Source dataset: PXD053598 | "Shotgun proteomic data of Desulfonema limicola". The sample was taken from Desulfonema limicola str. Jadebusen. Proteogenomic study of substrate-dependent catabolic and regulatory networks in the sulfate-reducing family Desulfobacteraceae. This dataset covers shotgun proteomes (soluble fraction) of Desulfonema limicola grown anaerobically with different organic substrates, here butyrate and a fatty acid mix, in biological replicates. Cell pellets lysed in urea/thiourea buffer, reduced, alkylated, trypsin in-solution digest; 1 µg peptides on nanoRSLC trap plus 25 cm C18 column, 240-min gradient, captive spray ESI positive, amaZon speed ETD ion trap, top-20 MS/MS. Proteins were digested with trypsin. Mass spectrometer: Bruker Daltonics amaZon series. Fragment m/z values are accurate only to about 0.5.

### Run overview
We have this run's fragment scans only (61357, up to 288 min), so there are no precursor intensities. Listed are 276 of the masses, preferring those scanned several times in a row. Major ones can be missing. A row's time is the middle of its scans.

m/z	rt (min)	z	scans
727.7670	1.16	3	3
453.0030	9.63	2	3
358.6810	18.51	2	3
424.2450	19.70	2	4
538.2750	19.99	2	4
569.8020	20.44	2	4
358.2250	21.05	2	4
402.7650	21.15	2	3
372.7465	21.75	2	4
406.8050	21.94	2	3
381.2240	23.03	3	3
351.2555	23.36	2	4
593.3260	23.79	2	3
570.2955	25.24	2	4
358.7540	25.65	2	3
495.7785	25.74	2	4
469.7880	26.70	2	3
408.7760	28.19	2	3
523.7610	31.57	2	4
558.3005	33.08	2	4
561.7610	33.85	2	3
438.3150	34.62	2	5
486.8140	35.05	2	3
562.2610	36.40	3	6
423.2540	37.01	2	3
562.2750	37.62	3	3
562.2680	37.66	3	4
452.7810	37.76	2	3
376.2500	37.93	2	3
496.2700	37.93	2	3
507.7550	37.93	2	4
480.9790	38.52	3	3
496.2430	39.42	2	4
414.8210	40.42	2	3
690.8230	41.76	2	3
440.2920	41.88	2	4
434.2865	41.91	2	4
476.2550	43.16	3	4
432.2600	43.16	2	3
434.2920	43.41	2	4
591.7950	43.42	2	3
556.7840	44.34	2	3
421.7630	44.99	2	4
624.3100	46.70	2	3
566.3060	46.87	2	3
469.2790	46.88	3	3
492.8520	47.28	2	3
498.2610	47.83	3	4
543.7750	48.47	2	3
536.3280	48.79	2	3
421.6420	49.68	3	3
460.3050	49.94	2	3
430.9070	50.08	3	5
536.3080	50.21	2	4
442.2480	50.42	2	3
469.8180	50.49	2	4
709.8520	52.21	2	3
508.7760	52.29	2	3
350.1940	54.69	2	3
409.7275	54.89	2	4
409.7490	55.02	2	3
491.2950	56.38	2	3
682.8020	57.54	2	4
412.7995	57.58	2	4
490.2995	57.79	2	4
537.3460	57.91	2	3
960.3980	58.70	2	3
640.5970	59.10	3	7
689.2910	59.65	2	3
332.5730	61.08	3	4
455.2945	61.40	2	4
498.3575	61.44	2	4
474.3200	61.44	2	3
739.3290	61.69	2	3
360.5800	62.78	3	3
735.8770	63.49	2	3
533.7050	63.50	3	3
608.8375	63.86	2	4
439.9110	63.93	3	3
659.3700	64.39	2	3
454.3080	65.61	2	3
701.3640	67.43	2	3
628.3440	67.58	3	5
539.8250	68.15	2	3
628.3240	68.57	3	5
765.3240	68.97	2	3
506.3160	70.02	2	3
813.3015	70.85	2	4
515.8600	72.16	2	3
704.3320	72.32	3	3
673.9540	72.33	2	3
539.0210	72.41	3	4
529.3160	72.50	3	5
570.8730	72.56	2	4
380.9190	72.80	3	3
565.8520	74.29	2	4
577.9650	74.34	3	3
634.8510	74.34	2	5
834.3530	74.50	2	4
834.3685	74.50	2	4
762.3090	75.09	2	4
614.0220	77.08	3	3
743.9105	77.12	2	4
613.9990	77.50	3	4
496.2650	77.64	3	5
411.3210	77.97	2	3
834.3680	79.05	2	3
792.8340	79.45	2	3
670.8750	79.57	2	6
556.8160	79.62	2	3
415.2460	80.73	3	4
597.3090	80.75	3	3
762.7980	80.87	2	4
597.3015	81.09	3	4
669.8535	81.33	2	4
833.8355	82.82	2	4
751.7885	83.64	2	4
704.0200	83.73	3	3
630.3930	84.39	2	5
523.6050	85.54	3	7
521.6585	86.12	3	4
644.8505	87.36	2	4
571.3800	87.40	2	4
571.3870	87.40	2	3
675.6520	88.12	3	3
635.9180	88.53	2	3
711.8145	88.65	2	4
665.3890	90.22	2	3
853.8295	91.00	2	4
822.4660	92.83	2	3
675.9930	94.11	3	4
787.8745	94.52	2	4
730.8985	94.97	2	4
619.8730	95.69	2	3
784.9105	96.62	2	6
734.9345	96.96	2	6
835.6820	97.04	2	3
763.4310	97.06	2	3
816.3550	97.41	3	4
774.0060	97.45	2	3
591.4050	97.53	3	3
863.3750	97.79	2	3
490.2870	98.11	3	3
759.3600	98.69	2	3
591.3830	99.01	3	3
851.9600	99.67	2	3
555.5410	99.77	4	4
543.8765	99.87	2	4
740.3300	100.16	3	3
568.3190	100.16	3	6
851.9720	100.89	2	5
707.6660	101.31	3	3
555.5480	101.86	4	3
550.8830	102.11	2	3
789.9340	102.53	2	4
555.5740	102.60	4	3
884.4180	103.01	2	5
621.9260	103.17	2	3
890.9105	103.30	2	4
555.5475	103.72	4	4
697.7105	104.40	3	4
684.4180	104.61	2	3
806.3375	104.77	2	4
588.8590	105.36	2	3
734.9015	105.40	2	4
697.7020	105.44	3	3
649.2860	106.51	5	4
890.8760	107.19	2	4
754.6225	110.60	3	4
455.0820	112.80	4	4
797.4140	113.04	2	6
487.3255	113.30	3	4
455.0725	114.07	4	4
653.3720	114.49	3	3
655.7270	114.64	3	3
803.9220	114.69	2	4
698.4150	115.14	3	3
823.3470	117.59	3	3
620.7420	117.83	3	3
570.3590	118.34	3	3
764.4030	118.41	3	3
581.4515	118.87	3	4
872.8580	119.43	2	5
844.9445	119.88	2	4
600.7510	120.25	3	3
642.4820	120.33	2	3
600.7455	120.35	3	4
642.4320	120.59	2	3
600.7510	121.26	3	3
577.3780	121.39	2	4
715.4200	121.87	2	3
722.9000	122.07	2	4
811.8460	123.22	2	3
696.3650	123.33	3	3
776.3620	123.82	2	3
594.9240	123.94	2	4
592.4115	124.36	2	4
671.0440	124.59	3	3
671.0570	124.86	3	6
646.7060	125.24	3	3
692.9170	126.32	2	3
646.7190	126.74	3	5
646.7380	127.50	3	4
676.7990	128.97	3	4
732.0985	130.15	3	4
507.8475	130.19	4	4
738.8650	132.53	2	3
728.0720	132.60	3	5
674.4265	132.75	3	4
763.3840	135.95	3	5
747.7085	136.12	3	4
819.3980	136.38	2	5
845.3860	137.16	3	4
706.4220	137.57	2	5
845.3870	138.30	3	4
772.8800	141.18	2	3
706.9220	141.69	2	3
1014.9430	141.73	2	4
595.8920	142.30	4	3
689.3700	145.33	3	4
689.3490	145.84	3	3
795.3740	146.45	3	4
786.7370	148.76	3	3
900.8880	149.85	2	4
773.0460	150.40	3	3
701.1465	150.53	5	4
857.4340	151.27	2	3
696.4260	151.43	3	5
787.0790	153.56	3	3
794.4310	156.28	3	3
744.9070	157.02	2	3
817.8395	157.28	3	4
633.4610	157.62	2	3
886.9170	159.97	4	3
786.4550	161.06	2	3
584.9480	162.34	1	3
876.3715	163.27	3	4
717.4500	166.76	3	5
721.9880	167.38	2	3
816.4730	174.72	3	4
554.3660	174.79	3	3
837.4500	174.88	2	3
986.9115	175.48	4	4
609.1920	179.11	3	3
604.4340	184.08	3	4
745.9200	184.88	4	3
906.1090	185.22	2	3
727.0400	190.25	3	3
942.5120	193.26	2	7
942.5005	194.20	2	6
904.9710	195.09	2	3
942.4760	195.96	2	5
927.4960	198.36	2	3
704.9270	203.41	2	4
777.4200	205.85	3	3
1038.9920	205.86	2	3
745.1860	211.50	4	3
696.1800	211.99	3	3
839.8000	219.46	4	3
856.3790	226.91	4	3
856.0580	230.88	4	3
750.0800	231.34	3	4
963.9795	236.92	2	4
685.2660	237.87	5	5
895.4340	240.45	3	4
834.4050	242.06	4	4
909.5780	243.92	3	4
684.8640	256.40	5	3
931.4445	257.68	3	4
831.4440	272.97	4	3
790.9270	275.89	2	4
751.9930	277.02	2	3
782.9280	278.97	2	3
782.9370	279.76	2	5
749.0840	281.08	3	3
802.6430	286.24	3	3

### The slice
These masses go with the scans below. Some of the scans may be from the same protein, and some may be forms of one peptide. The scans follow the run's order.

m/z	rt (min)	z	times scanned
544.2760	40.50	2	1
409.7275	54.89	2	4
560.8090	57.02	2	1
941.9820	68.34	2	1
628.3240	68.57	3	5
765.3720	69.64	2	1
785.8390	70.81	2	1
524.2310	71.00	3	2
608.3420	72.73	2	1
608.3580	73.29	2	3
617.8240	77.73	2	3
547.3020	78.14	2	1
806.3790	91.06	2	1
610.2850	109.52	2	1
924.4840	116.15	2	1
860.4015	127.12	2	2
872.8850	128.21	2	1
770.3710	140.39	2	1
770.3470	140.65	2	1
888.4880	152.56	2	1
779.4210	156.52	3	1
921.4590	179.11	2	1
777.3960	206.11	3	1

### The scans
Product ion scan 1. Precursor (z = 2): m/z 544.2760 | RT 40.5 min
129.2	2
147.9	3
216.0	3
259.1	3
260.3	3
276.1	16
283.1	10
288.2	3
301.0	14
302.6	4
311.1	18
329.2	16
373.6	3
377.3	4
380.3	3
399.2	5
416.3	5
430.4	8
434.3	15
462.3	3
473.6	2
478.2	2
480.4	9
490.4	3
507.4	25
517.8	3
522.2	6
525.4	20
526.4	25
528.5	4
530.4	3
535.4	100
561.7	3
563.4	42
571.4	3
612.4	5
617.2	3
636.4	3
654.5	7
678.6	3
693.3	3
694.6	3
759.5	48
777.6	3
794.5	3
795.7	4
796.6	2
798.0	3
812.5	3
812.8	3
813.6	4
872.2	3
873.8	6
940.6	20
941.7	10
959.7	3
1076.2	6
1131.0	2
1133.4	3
Call: AGSLPVEGTKE, 0.99
From: Poly(Hydroxyalcanoate) granule associated protein domain-containing protein (dnl_24620, A0A975B7A7)
Ions assigned:
276.1 y2
377.3 y3
434.3 y4
563.4 y5
759.5 y7
380.3 y7++
959.7 y9
480.4 y9++
129.2 b2
216.0 b3
329.2 b4
525.4 b6
654.5 b7
812.5 b9
940.6 b10
259.1 y2-NH3
416.3 y4-H2O
311.1 b4-H2O
507.4 b6-H2O
636.4 b7-H2O
794.5 b9-H2O
535.4 p-H2O++
941.7 b10 13C

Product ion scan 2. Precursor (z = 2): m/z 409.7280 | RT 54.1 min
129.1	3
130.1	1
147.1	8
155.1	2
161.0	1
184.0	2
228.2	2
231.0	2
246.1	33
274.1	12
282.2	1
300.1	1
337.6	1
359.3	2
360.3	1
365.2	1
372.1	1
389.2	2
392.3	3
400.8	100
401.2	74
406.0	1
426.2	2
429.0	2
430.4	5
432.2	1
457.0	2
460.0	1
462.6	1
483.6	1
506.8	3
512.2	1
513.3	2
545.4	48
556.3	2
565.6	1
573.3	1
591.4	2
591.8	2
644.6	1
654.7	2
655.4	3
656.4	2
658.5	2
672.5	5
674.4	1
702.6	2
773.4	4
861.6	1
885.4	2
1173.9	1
Call: C[Carbamidomethyl]IDALVK, 0.95
From: sulfate adenylyltransferase (sat, A0A975BEK4)
Ions assigned:
147.1 y1
430.4 y4
545.4 y5
274.1 b2
389.2 b3
672.5 b6
129.1 y1-H2O
556.3 b5-NH3
655.4 b6-NH3
246.1 y2 or a2
400.8 p-H2O++
656.4 b6-NH3 13C

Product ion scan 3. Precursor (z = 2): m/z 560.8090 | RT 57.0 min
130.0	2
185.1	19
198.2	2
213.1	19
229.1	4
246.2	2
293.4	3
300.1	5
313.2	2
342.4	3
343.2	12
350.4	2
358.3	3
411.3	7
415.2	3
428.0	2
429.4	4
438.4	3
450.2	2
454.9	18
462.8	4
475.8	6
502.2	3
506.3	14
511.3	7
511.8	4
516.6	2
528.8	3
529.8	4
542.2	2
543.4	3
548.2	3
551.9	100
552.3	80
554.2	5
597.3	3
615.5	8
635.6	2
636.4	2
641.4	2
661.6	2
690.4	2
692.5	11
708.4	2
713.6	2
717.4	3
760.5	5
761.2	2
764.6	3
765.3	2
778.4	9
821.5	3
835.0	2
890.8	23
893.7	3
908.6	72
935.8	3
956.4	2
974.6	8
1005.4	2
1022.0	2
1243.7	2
Call: VLSEGEYPVK, 0.99
From: sulfate adenylyltransferase (sat, A0A975BEK4)
Ions assigned:
246.2 y2
343.2 y3
506.3 y4
692.5 y6
821.5 y7
908.6 y8
454.9 y8++
213.1 b2
300.1 b3
429.4 b4
615.5 b6
778.4 b7
974.6 b9
597.3 b6-H2O
760.5 b7-H2O
185.1 a2
551.9 p-H2O++

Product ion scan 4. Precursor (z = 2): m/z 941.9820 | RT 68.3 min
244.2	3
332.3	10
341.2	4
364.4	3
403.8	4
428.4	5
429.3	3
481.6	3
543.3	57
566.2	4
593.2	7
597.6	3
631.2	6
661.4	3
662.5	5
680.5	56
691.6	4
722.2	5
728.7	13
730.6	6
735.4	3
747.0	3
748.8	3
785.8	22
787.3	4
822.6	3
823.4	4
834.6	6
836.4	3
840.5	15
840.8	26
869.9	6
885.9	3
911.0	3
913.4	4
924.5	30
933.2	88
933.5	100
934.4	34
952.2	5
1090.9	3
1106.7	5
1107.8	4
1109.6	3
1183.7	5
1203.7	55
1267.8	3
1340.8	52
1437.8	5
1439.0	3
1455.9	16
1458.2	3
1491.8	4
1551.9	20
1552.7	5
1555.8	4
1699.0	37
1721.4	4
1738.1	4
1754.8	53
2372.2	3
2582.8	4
Call: IAKDDHPGVQMVMEQGK, 0.99
From: sulfate adenylyltransferase (sat, A0A975BEK4)
Ions assigned:
332.3 y3
691.6 y6
822.6 y7
1106.7 y10
1203.7 y11
1340.8 y12
1455.9 y13
728.7 y13++
785.8 y14++
1699.0 y15
428.4 b4
543.3 b5
680.5 b6
834.6 b8
1551.9 b14
840.8 b15++
1437.8 y13-H2O
662.5 b6-H2O
933.2 p-H2O++
1439.0 y13-H2O 13C

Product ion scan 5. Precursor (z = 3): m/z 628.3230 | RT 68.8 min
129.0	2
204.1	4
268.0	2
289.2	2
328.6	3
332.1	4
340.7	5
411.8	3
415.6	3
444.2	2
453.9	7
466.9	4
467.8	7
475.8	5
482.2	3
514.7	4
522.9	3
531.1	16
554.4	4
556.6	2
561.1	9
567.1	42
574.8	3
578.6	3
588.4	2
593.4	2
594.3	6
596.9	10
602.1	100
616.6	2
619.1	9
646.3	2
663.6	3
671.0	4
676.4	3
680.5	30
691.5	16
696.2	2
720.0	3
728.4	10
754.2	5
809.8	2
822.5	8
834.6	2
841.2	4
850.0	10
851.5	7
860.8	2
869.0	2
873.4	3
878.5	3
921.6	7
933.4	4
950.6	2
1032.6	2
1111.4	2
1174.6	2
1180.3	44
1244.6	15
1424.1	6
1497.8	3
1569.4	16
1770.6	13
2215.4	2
Same neutral mass as scan 4, at another charge and at about the same time. The peaks in common include scan 4's b6, b8, y6, y7 and y13++.
Call: IAKDDHPGVQMVMEQGK, 0.99
From: sulfate adenylyltransferase (sat, A0A975BEK4)
Ions assigned:
204.1 y2
691.5 y6
822.5 y7
411.8 y7++
950.6 y8
475.8 y8++
602.1 y11++
671.0 y12++
728.4 y13++
850.0 y15++
567.1 y15+++
680.5 b6
340.7 b6++
834.6 b8
531.1 b10++
596.9 b11++
646.3 b12++
869.0 b16++
444.2 y4-NH3
466.9 y8-H2O++
1032.6 y9-NH3
593.4 y11-H2O++
1174.6 b11-H2O

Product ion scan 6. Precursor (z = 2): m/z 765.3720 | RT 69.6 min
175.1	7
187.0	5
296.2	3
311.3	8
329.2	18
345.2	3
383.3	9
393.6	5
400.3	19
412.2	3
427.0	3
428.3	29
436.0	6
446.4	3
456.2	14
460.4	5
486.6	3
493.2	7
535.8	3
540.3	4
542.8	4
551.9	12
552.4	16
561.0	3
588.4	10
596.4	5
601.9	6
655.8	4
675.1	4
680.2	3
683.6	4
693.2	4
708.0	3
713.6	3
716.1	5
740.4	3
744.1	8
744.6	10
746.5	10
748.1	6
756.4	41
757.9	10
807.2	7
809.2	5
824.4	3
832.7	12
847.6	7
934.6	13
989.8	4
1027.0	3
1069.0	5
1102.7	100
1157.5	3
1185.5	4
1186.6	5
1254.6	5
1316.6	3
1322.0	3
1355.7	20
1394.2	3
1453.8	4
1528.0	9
Call: VNDVPASC[Carbamidomethyl]NIDAVR, 0.99
From: Terpenoid cyclase domain-containing protein (dnl_46020, A0A975GID3)
Ions assigned:
175.1 y1
345.2 y3
460.4 y4
847.6 y7
934.6 y8
1102.7 y10
551.9 y10++
1316.6 y12
716.1 y13++
329.2 b3
428.3 b4
596.4 b6
1185.5 b11
1355.7 b13
311.3 b3-H2O
400.3 a4
1157.5 a11
756.4 p-H2O++

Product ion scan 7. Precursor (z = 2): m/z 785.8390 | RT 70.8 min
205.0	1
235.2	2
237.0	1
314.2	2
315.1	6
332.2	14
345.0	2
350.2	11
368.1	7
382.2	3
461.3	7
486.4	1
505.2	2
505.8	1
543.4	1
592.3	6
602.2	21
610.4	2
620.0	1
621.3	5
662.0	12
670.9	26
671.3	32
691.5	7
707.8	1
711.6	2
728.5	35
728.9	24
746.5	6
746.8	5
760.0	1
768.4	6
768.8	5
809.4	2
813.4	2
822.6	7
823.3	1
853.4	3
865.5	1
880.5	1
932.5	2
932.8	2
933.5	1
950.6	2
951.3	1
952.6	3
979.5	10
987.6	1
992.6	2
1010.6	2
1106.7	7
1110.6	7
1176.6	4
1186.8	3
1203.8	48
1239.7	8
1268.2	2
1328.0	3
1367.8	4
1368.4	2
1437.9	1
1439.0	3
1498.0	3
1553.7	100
Against scan 5, this peptide measures about 312.28 Da lighter. The peaks in common include scan 5's y6, y7, y8, y11++, y12++ and y13++. Shifted by that mass: scan 5's b6 to 368.1 (b3 here).
Call: DDHPGVQMVMEQGK, 0.99
From: sulfate adenylyltransferase (sat, A0A975BEK4)
Ions assigned:
332.2 y3
461.3 y4
592.3 y5
691.5 y6
822.6 y7
950.6 y8
1106.7 y10
1203.8 y11
602.2 y11++
671.3 y12++
728.5 y13++
368.1 b3
621.3 b6
979.5 b9
1110.6 b10
1239.7 b11
1367.8 b12
932.5 y8-H2O
1186.8 y11-NH3
662.0 y12-H2O++
350.2 b3-H2O

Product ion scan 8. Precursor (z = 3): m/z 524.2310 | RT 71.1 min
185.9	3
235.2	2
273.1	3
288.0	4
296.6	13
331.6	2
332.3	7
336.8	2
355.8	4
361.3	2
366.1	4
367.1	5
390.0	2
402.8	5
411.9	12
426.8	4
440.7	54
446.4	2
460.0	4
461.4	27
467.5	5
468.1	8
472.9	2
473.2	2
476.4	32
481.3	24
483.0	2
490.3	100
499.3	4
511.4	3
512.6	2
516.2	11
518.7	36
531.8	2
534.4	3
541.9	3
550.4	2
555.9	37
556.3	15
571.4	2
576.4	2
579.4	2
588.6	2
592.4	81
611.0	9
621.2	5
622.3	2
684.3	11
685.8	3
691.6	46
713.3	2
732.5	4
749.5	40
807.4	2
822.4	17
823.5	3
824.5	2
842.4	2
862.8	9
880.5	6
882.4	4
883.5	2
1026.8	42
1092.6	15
Same neutral mass as scan 7, at another charge and at about the same time. Recurring here: that scan's y3, y4, y5, y6 and y7.
Call: DDHPGVQMVMEQGK, 0.99
From: sulfate adenylyltransferase (sat, A0A975BEK4)
Ions assigned:
332.3 y3
461.4 y4
592.4 y5
296.6 y5++
691.6 y6
822.4 y7
411.9 y7++
749.5 b7
880.5 b8
440.7 b8++
490.3 b9++
555.9 b10++
684.3 b12++
481.3 b9-H2O++
1092.6 b10-H2O
518.7 p-H2O+++
823.5 y7 13C

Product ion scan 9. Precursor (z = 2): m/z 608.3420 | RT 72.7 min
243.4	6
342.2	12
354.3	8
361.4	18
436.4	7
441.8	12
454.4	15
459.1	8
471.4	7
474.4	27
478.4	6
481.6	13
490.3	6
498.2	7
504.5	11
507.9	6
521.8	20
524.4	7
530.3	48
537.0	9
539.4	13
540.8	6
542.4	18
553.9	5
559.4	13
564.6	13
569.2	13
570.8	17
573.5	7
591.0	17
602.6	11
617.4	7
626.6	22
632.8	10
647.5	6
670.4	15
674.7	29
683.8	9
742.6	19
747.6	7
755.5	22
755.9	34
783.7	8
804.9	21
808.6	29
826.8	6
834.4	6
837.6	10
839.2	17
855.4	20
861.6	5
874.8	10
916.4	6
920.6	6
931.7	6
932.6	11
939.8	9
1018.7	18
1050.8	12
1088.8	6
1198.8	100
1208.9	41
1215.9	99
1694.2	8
Call: VGQGEATVLTIK, 0.99
From: Terpenoid cyclase domain-containing protein (dnl_46020, A0A975GID3)
Ions assigned:
361.4 y3
474.4 y4
573.5 y5
674.7 y6
874.8 y8
931.7 y9
530.3 y10++
342.2 b4
471.4 b5
542.4 b6
742.6 b8
855.4 b9
243.4 y2-NH3
454.4 b5-NH3
524.4 b6-H2O
837.6 b9-H2O

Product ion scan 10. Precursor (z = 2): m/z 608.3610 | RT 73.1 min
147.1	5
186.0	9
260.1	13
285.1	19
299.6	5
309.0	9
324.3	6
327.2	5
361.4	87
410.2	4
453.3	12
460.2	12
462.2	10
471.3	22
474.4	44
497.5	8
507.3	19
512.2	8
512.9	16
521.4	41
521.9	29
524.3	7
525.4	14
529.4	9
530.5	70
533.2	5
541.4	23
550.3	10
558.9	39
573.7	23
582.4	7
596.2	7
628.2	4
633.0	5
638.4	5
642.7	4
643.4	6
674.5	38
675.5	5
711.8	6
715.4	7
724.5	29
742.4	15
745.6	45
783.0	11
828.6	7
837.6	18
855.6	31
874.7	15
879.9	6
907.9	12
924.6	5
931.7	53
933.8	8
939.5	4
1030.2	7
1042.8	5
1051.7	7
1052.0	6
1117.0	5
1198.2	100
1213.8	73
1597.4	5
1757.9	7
The same precursor as scan 9 and at about the same time. Recurring here: that scan's b8, b9, y3, y4, y6, y8, y9 and y10++.
Call: VGQGEATVLTIK, 0.99
From: Terpenoid cyclase domain-containing protein (dnl_46020, A0A975GID3)
Ions assigned:
147.1 y1
260.1 y2
361.4 y3
474.4 y4
674.5 y6
745.6 y7
874.7 y8
931.7 y9
530.5 y10++
558.9 y11++
285.1 b3
471.3 b5
643.4 b7
742.4 b8
855.6 b9
1042.8 y10-NH3
521.4 y10-H2O++
324.3 b4-H2O
453.3 b5-H2O
524.3 b6-H2O
525.4 b6-NH3
724.5 b8-H2O
837.6 b9-H2O
939.5 b10-NH3
1051.7 b11-H2O
675.5 y6 13C

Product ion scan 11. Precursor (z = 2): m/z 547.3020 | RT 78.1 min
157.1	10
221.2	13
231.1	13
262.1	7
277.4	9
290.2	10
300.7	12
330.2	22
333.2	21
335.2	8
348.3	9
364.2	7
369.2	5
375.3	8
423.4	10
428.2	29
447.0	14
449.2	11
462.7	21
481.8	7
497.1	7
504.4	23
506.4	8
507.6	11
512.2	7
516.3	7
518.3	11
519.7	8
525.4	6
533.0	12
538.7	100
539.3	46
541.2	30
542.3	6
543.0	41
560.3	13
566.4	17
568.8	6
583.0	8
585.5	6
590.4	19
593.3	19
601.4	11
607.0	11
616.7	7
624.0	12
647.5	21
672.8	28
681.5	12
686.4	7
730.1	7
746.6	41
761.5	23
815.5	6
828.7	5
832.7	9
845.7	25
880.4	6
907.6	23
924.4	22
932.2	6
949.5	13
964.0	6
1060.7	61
Call: FTVVSNALSR, 0.90
From: Terpenoid cyclase domain-containing protein (dnl_46020, A0A975GID3)
Ions assigned:
262.1 y2
375.3 y3
560.3 y5
647.5 y6
746.6 y7
845.7 y8
423.4 y8++
348.3 b3
832.7 b8
157.1 y1-H2O
828.7 y8-NH3
231.1 b2-H2O
330.2 b3-H2O
516.3 b5-H2O
815.5 b8-NH3
221.2 a2
538.7 p-H2O++

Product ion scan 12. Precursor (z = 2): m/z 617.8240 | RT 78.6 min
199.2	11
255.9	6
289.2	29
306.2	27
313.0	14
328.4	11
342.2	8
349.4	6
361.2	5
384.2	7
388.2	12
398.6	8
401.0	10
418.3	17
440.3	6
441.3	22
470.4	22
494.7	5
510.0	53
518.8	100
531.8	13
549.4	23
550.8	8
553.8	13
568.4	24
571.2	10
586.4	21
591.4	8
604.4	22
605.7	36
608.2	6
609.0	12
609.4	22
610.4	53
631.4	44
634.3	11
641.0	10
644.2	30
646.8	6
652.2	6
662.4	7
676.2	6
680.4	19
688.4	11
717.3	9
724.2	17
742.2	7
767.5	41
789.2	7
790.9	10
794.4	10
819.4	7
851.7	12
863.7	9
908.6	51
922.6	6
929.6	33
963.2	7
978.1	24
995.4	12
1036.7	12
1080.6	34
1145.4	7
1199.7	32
Call: VVQGGYPLDMR, 0.99
From: sulfate adenylyltransferase (sat, A0A975BEK4)
Ions assigned:
306.2 y2
631.4 y5
794.4 y6
908.6 y8
1036.7 y9
518.8 y9++
568.4 y10++
199.2 b2
384.2 b4
441.3 b5
604.4 b6
929.6 b9
289.2 y2-NH3
586.4 b6-H2O
609.0 p-H2O++

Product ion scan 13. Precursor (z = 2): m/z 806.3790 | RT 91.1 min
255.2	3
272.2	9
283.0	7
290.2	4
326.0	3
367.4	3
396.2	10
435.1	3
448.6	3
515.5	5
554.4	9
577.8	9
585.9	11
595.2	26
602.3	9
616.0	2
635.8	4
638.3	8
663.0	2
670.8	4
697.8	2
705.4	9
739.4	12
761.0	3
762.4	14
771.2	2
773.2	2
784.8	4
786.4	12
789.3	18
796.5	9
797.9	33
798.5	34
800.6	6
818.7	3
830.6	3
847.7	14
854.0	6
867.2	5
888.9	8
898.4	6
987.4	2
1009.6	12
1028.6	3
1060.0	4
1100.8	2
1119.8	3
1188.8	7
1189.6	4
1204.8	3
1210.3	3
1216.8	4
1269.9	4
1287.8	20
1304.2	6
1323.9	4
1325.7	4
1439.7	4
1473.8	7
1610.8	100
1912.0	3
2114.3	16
Call: [Gln->pyro-Glu]-QNVVMTC[Carbamidomethyl]GHSIINR, 0.90
From: UCP028235 (dnl_57830, A0A975BDW4)
Ions assigned:
515.5 y4
602.3 y5
739.4 y6
796.5 y7
1188.8 y10
595.2 y10++
1287.8 y11
1323.9 b12
272.2 y2-NH3
585.9 y10-H2O++
638.3 b6-H2O
396.2 a4
1189.6 y10 13C

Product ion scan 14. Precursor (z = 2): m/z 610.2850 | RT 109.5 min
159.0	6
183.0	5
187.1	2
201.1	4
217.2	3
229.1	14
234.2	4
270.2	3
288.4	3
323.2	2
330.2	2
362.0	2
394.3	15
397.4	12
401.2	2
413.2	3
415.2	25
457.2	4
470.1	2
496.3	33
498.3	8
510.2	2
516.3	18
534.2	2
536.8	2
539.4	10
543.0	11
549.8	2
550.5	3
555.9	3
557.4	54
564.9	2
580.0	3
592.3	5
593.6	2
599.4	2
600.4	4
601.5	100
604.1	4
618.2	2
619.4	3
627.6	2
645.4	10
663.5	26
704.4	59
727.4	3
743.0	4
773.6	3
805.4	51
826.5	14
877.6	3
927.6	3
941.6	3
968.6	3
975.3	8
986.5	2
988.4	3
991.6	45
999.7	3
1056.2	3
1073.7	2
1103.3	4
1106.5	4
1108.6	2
Call: IDWTFYC[Carbamidomethyl]SK, 0.99
From: sulfate adenylyltransferase (sat, A0A975BEK4)
Ions assigned:
234.2 y2
394.3 y3
557.4 y4
704.4 y5
805.4 y6
991.6 y7
496.3 y7++
1106.5 y8
229.1 b2
415.2 b3
516.3 b4
663.5 b5
826.5 b6
986.5 b7
217.2 y2-NH3
539.4 y4-H2O
397.4 b3-H2O
498.3 b4-H2O
645.4 b5-H2O
601.5 p-H2O++

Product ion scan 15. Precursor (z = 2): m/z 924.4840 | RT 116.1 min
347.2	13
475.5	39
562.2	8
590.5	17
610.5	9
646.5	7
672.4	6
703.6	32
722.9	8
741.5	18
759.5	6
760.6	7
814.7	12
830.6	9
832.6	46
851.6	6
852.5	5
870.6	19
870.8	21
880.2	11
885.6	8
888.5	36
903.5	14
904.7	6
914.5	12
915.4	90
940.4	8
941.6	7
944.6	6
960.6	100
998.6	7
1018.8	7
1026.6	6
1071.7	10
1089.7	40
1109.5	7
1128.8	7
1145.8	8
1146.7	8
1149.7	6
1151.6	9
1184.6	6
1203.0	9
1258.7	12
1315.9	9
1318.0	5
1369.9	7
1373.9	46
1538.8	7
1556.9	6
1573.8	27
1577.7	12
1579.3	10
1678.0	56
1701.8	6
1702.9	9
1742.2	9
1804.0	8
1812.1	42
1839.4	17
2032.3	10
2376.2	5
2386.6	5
Call: GLTTC[Carbamidomethyl]LLEGAELDAEKK, 0.99
From: sulfate adenylyltransferase (sat, A0A975BEK4)
Ions assigned:
475.5 y4
590.5 y5
703.6 y6
832.6 y7
903.5 y8
960.6 y9
1089.7 y10
1315.9 y12
1678.0 y15
646.5 b6
759.5 b7
888.5 b8
1145.8 b11
1258.7 b12
1373.9 b13
1573.8 b15
1701.8 b16
851.6 b16++
885.6 y8-H2O
1071.7 y10-H2O
1184.6 y11-H2O
830.6 y15-H2O++
741.5 b7-H2O
870.6 b8-H2O
998.6 b10-H2O
1556.9 b15-NH3
915.4 p-H2O++

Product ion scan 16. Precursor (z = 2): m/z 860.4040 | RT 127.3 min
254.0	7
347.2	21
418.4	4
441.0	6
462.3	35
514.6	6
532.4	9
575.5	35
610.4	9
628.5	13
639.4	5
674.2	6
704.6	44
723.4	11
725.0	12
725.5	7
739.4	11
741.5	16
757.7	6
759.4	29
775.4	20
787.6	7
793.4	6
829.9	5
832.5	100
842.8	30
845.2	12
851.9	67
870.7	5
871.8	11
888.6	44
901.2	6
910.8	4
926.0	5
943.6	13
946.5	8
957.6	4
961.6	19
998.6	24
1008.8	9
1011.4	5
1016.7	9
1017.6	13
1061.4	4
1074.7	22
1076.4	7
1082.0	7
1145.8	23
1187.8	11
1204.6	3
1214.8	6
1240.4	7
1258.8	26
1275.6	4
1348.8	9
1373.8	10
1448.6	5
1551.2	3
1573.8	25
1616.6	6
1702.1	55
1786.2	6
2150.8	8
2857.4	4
Relative to scan 15, the neutral mass is about 128.16 Da lighter. Recurring here: scan 15's b7, b8, b11, b12, b13 and b15. Moved by the same mass: that scan's y4 to 347.2 (y3 here), y5 to 462.3 (y4 here), y6 to 575.5 (y5 here), y7 to 704.6 (y6 here), y8 to 775.4 (y7 here).
Call: GLTTC[Carbamidomethyl]LLEGAELDAEK, 0.99
From: sulfate adenylyltransferase (sat, A0A975BEK4)
Ions assigned:
347.2 y3
462.3 y4
575.5 y5
704.6 y6
775.4 y7
832.5 y8
961.6 y9
1074.7 y10
1187.8 y11
1448.6 y13
725.0 y13++
759.4 b7
888.6 b8
1016.7 b10
1145.8 b11
1258.8 b12
1373.8 b13
1573.8 b15
943.6 y9-H2O
254.0 b3-H2O
628.5 b6-H2O
741.5 b7-H2O
870.7 b8-H2O
998.6 b10-H2O

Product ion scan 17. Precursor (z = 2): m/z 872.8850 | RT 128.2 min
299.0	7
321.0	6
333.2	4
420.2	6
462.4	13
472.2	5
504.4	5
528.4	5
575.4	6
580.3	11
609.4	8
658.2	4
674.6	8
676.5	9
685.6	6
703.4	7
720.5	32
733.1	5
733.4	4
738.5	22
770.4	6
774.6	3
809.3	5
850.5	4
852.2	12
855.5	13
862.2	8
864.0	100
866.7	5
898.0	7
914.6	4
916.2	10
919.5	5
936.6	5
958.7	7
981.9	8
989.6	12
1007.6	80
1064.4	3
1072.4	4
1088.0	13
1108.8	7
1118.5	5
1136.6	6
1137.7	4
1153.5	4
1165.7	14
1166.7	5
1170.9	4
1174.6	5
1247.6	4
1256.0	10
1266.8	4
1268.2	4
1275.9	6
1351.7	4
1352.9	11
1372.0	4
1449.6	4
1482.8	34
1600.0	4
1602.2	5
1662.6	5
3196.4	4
Call: VYMGEGTPTAEEFWK, 0.99
From: sulfate adenylyltransferase (sat, A0A975BEK4)
Ions assigned:
333.2 y2
738.5 y5
1007.6 y8
504.4 y8++
1108.8 y9
1165.7 y10
1351.7 y12
676.5 y12++
1482.8 y13
580.3 b5
936.6 b9
1136.6 b11
462.4 y3-H2O
733.1 y13-H2O++
919.5 b9-NH3
1118.5 b11-H2O
1247.6 b12-H2O
720.5 y5-H2O or b7-H2O
989.6 b10-H2O or y8-H2O
864.0 p-H2O++
1137.7 b11 13C
1166.7 y10 13C

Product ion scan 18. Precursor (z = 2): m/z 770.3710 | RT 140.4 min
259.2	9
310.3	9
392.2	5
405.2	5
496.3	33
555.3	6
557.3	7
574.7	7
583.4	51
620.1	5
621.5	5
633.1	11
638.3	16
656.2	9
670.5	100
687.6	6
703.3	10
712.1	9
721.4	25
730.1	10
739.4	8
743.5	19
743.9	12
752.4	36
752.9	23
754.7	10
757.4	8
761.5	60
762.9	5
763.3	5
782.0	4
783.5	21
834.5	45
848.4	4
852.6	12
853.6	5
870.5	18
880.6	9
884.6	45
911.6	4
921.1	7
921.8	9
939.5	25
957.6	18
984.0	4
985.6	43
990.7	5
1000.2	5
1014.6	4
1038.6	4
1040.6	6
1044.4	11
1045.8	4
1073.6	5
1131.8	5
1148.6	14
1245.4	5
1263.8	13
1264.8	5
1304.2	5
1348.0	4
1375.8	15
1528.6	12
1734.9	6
Call: EFDYTTLSSWYK, 0.99
From: Terpenoid cyclase domain-containing protein (dnl_46020, A0A975GID3)
Ions assigned:
310.3 y2
496.3 y3
583.4 y4
670.5 y5
783.5 y6
884.6 y7
985.6 y8
1148.6 y9
1263.8 y10
392.2 b3
555.3 b4
656.2 b5
757.4 b6
870.5 b7
957.6 b8
259.2 b2-H2O
638.3 b5-H2O
739.4 b6-H2O
852.6 b7-H2O
939.5 b8-H2O
1375.8 b11-H2O
761.5 p-H2O++
853.6 b7-H2O 13C
1264.8 y10 13C

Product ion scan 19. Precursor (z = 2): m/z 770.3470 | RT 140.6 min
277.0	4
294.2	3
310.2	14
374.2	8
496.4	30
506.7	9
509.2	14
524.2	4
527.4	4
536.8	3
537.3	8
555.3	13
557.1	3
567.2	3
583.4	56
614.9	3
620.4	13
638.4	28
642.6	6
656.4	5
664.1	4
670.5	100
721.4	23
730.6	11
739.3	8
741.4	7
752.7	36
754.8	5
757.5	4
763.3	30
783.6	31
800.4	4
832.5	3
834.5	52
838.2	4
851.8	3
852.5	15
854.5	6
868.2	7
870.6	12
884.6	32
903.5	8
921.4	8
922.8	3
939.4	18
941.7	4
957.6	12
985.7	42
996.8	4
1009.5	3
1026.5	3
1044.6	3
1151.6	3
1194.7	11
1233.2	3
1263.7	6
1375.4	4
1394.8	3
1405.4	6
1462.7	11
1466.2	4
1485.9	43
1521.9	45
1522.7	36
The same precursor as scan 18 and at about the same time. Shared peaks include scan 18's y2, y3, y4, y5, y6, y7, y8 and y10.
Call: EFDYTTLSSWYK, 0.99
From: Terpenoid cyclase domain-containing protein (dnl_46020, A0A975GID3)
Ions assigned:
310.2 y2
496.4 y3
583.4 y4
670.5 y5
783.6 y6
884.6 y7
985.7 y8
1263.7 y10
555.3 b4
656.4 b5
757.5 b6
870.6 b7
957.6 b8
1044.6 b9
374.2 b3-H2O
537.3 b4-H2O
638.4 b5-H2O
739.3 b6-H2O
852.5 b7-H2O
939.4 b8-H2O
1026.5 b9-H2O
527.4 a4

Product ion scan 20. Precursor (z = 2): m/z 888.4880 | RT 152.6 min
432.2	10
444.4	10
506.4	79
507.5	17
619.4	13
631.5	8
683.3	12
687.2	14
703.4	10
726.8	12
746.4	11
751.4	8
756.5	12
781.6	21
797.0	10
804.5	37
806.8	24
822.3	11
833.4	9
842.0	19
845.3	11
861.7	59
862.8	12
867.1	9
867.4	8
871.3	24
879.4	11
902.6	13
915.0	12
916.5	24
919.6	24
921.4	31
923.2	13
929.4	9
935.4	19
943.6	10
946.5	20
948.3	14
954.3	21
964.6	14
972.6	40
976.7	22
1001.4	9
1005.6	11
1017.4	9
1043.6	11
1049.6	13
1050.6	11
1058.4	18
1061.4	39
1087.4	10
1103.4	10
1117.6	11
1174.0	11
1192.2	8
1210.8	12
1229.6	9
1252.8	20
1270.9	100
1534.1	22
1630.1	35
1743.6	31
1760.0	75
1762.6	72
Call: IEVSSDDILANIPYVK, 0.90
From: UCP028235 (dnl_57830, A0A975BDW4)
Ions assigned:
506.4 y4
619.4 y5
804.5 y7
1534.1 y14
631.5 b6
746.4 b7
972.6 b9
1043.6 b10
1270.9 b12
1630.1 b15
1252.8 b12-H2O
879.4 p-H2O++
507.5 y4 13C

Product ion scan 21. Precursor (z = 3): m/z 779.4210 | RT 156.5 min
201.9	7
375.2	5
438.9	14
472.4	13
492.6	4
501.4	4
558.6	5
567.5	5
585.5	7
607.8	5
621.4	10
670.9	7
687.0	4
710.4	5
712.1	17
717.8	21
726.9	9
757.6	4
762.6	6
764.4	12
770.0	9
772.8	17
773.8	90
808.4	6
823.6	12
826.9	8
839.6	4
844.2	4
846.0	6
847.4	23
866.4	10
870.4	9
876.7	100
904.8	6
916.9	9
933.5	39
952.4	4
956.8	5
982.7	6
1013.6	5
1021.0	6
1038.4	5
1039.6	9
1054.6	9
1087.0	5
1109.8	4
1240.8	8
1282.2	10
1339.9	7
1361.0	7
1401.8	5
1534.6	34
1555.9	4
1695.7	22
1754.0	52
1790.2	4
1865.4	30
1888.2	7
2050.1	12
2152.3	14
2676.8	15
Call: ALTSVLGNQLVGEHDWIQDLK, 0.99
From: Terpenoid cyclase domain-containing protein (dnl_46020, A0A975GID3)
Ions assigned:
375.2 y3
1054.6 y8
1240.8 y10
1339.9 y11
726.9 y12++
876.7 y15++
982.7 y17++
2152.3 y19
472.4 b5
585.5 b6
710.4 b14++
1534.6 b15
712.1 y19-H2O+++
567.5 b6-H2O
866.4 b9-H2O
1401.8 b14-H2O
773.8 p-H2O+++

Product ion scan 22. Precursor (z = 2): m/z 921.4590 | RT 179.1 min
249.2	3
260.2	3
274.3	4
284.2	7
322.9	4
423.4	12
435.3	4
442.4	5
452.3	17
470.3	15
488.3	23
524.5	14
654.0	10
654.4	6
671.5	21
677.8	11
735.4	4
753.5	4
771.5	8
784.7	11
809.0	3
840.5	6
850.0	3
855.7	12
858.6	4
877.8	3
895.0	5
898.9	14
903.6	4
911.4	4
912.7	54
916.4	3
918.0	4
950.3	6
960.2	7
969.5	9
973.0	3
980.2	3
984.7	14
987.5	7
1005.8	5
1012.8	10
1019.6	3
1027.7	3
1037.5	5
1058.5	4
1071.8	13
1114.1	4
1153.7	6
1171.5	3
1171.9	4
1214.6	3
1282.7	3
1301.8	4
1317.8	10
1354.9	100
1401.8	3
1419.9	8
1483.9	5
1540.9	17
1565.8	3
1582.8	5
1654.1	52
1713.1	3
Call: STIGEPWSEALFTYLK, 0.99
From: Terpenoid cyclase domain-containing protein (dnl_46020, A0A975GID3)
Ions assigned:
423.4 y3
524.5 y4
671.5 y5
784.7 y6
855.7 y7
984.7 y8
1071.8 y9
1354.9 y11
677.8 y11++
1483.9 y12
1540.9 y13
1654.1 y14
488.3 b5
771.5 b7
858.6 b8
987.5 b9
1058.5 b10
1419.9 b13
1582.8 b14
654.4 y5-NH3
284.2 b3-H2O
470.3 b5-H2O
753.5 b7-H2O
840.5 b8-H2O
969.5 b9-H2O
1153.7 b11-H2O
1301.8 b12-NH3
1401.8 b13-H2O
274.3 a3
912.7 p-H2O++

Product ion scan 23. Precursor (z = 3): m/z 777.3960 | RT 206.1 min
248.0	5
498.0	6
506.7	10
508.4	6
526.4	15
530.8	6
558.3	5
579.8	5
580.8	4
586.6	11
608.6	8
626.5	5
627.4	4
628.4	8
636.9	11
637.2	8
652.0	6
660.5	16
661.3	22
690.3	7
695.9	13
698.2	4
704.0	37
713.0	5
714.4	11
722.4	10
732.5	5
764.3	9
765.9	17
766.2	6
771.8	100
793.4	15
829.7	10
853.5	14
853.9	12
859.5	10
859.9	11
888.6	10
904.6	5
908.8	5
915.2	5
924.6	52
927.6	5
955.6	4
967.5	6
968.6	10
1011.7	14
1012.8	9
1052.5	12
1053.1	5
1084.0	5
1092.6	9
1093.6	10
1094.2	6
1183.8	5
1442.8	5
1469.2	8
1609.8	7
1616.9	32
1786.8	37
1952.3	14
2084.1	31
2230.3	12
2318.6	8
Call: VQGDLIMMGIGGFSPLTSFMTK, 0.99
From: sulfate adenylyltransferase (sat, A0A975BEK4)
Ions assigned:
526.4 y4
714.4 y6
924.6 y8
1011.7 y9
506.7 y9++
579.8 y10++
608.6 y11++
636.9 y12++
1442.8 y14
1052.5 y20++
626.5 b6
888.6 b8
558.3 b11++
660.5 b13++
704.0 b14++
1616.9 b16
859.9 b17++
1952.3 b19
1092.6 b21++
508.4 y4-H2O
713.0 y14-H2O++
927.6 b9-H2O
967.5 b19-H2O++
771.8 p-H2O+++
1012.8 y9 13C

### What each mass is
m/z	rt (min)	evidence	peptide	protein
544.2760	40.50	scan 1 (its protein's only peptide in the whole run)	AGSLPVEGTKE	Poly(Hydroxyalcanoate) granule associated protein domain-containing protein (A0A975B7A7) (rests on one peptide)
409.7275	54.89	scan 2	C[Carbamidomethyl]IDALVK	sat
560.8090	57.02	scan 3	VLSEGEYPVK	sat
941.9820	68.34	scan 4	IAKDDHPGVQMVMEQGK	sat
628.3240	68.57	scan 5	IAKDDHPGVQMVMEQGK	sat
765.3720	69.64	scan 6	VNDVPASC[Carbamidomethyl]NIDAVR	Terpenoid cyclase domain-containing protein (A0A975GID3)
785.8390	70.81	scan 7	DDHPGVQMVMEQGK	sat
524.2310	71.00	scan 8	DDHPGVQMVMEQGK	sat
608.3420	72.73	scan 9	VGQGEATVLTIK	Terpenoid cyclase domain-containing protein (A0A975GID3)
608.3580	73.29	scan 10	VGQGEATVLTIK	Terpenoid cyclase domain-containing protein (A0A975GID3)
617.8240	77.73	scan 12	VVQGGYPLDMR	sat
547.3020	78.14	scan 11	FTVVSNALSR	Terpenoid cyclase domain-containing protein (A0A975GID3)
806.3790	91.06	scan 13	[Gln->pyro-Glu]-QNVVMTC[Carbamidomethyl]GHSIINR	UCP028235 (A0A975BDW4)
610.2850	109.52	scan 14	IDWTFYC[Carbamidomethyl]SK	sat
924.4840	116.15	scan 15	GLTTC[Carbamidomethyl]LLEGAELDAEKK	sat
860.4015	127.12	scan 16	GLTTC[Carbamidomethyl]LLEGAELDAEK	sat
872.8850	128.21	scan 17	VYMGEGTPTAEEFWK	sat
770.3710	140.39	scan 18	EFDYTTLSSWYK	Terpenoid cyclase domain-containing protein (A0A975GID3)
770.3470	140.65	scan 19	EFDYTTLSSWYK	Terpenoid cyclase domain-containing protein (A0A975GID3)
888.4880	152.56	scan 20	IEVSSDDILANIPYVK	UCP028235 (A0A975BDW4)
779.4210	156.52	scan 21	ALTSVLGNQLVGEHDWIQDLK	Terpenoid cyclase domain-containing protein (A0A975GID3)
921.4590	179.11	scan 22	STIGEPWSEALFTYLK	Terpenoid cyclase domain-containing protein (A0A975GID3)
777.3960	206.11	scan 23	VQGDLIMMGIGGFSPLTSFMTK	sat

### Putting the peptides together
- Scans 2, 3, 4, 5, 7, 8, 12, 14, 15, 16, 17 and 23: 10 peptides of sulfate adenylyltransferase (sat, A0A975BEK4). These scans cover residues 12-28, 42-63, 132-163, 172-181, 253-259, 267-277 and 341-349 of its 418 residues.
- Scans 6, 9, 10, 11, 18, 19, 21 and 22: 6 peptides of Terpenoid cyclase domain-containing protein (dnl_46020, A0A975GID3). These scans cover residues 146-157, 295-308, 424-433, 774-789, 893-913 and 1024-1035 of its 1185 residues.
- Scans 13 and 20: 2 peptides of UCP028235 (dnl_57830, A0A975BDW4). These scans cover residues 40-55 and 247-260 of its 306 residues.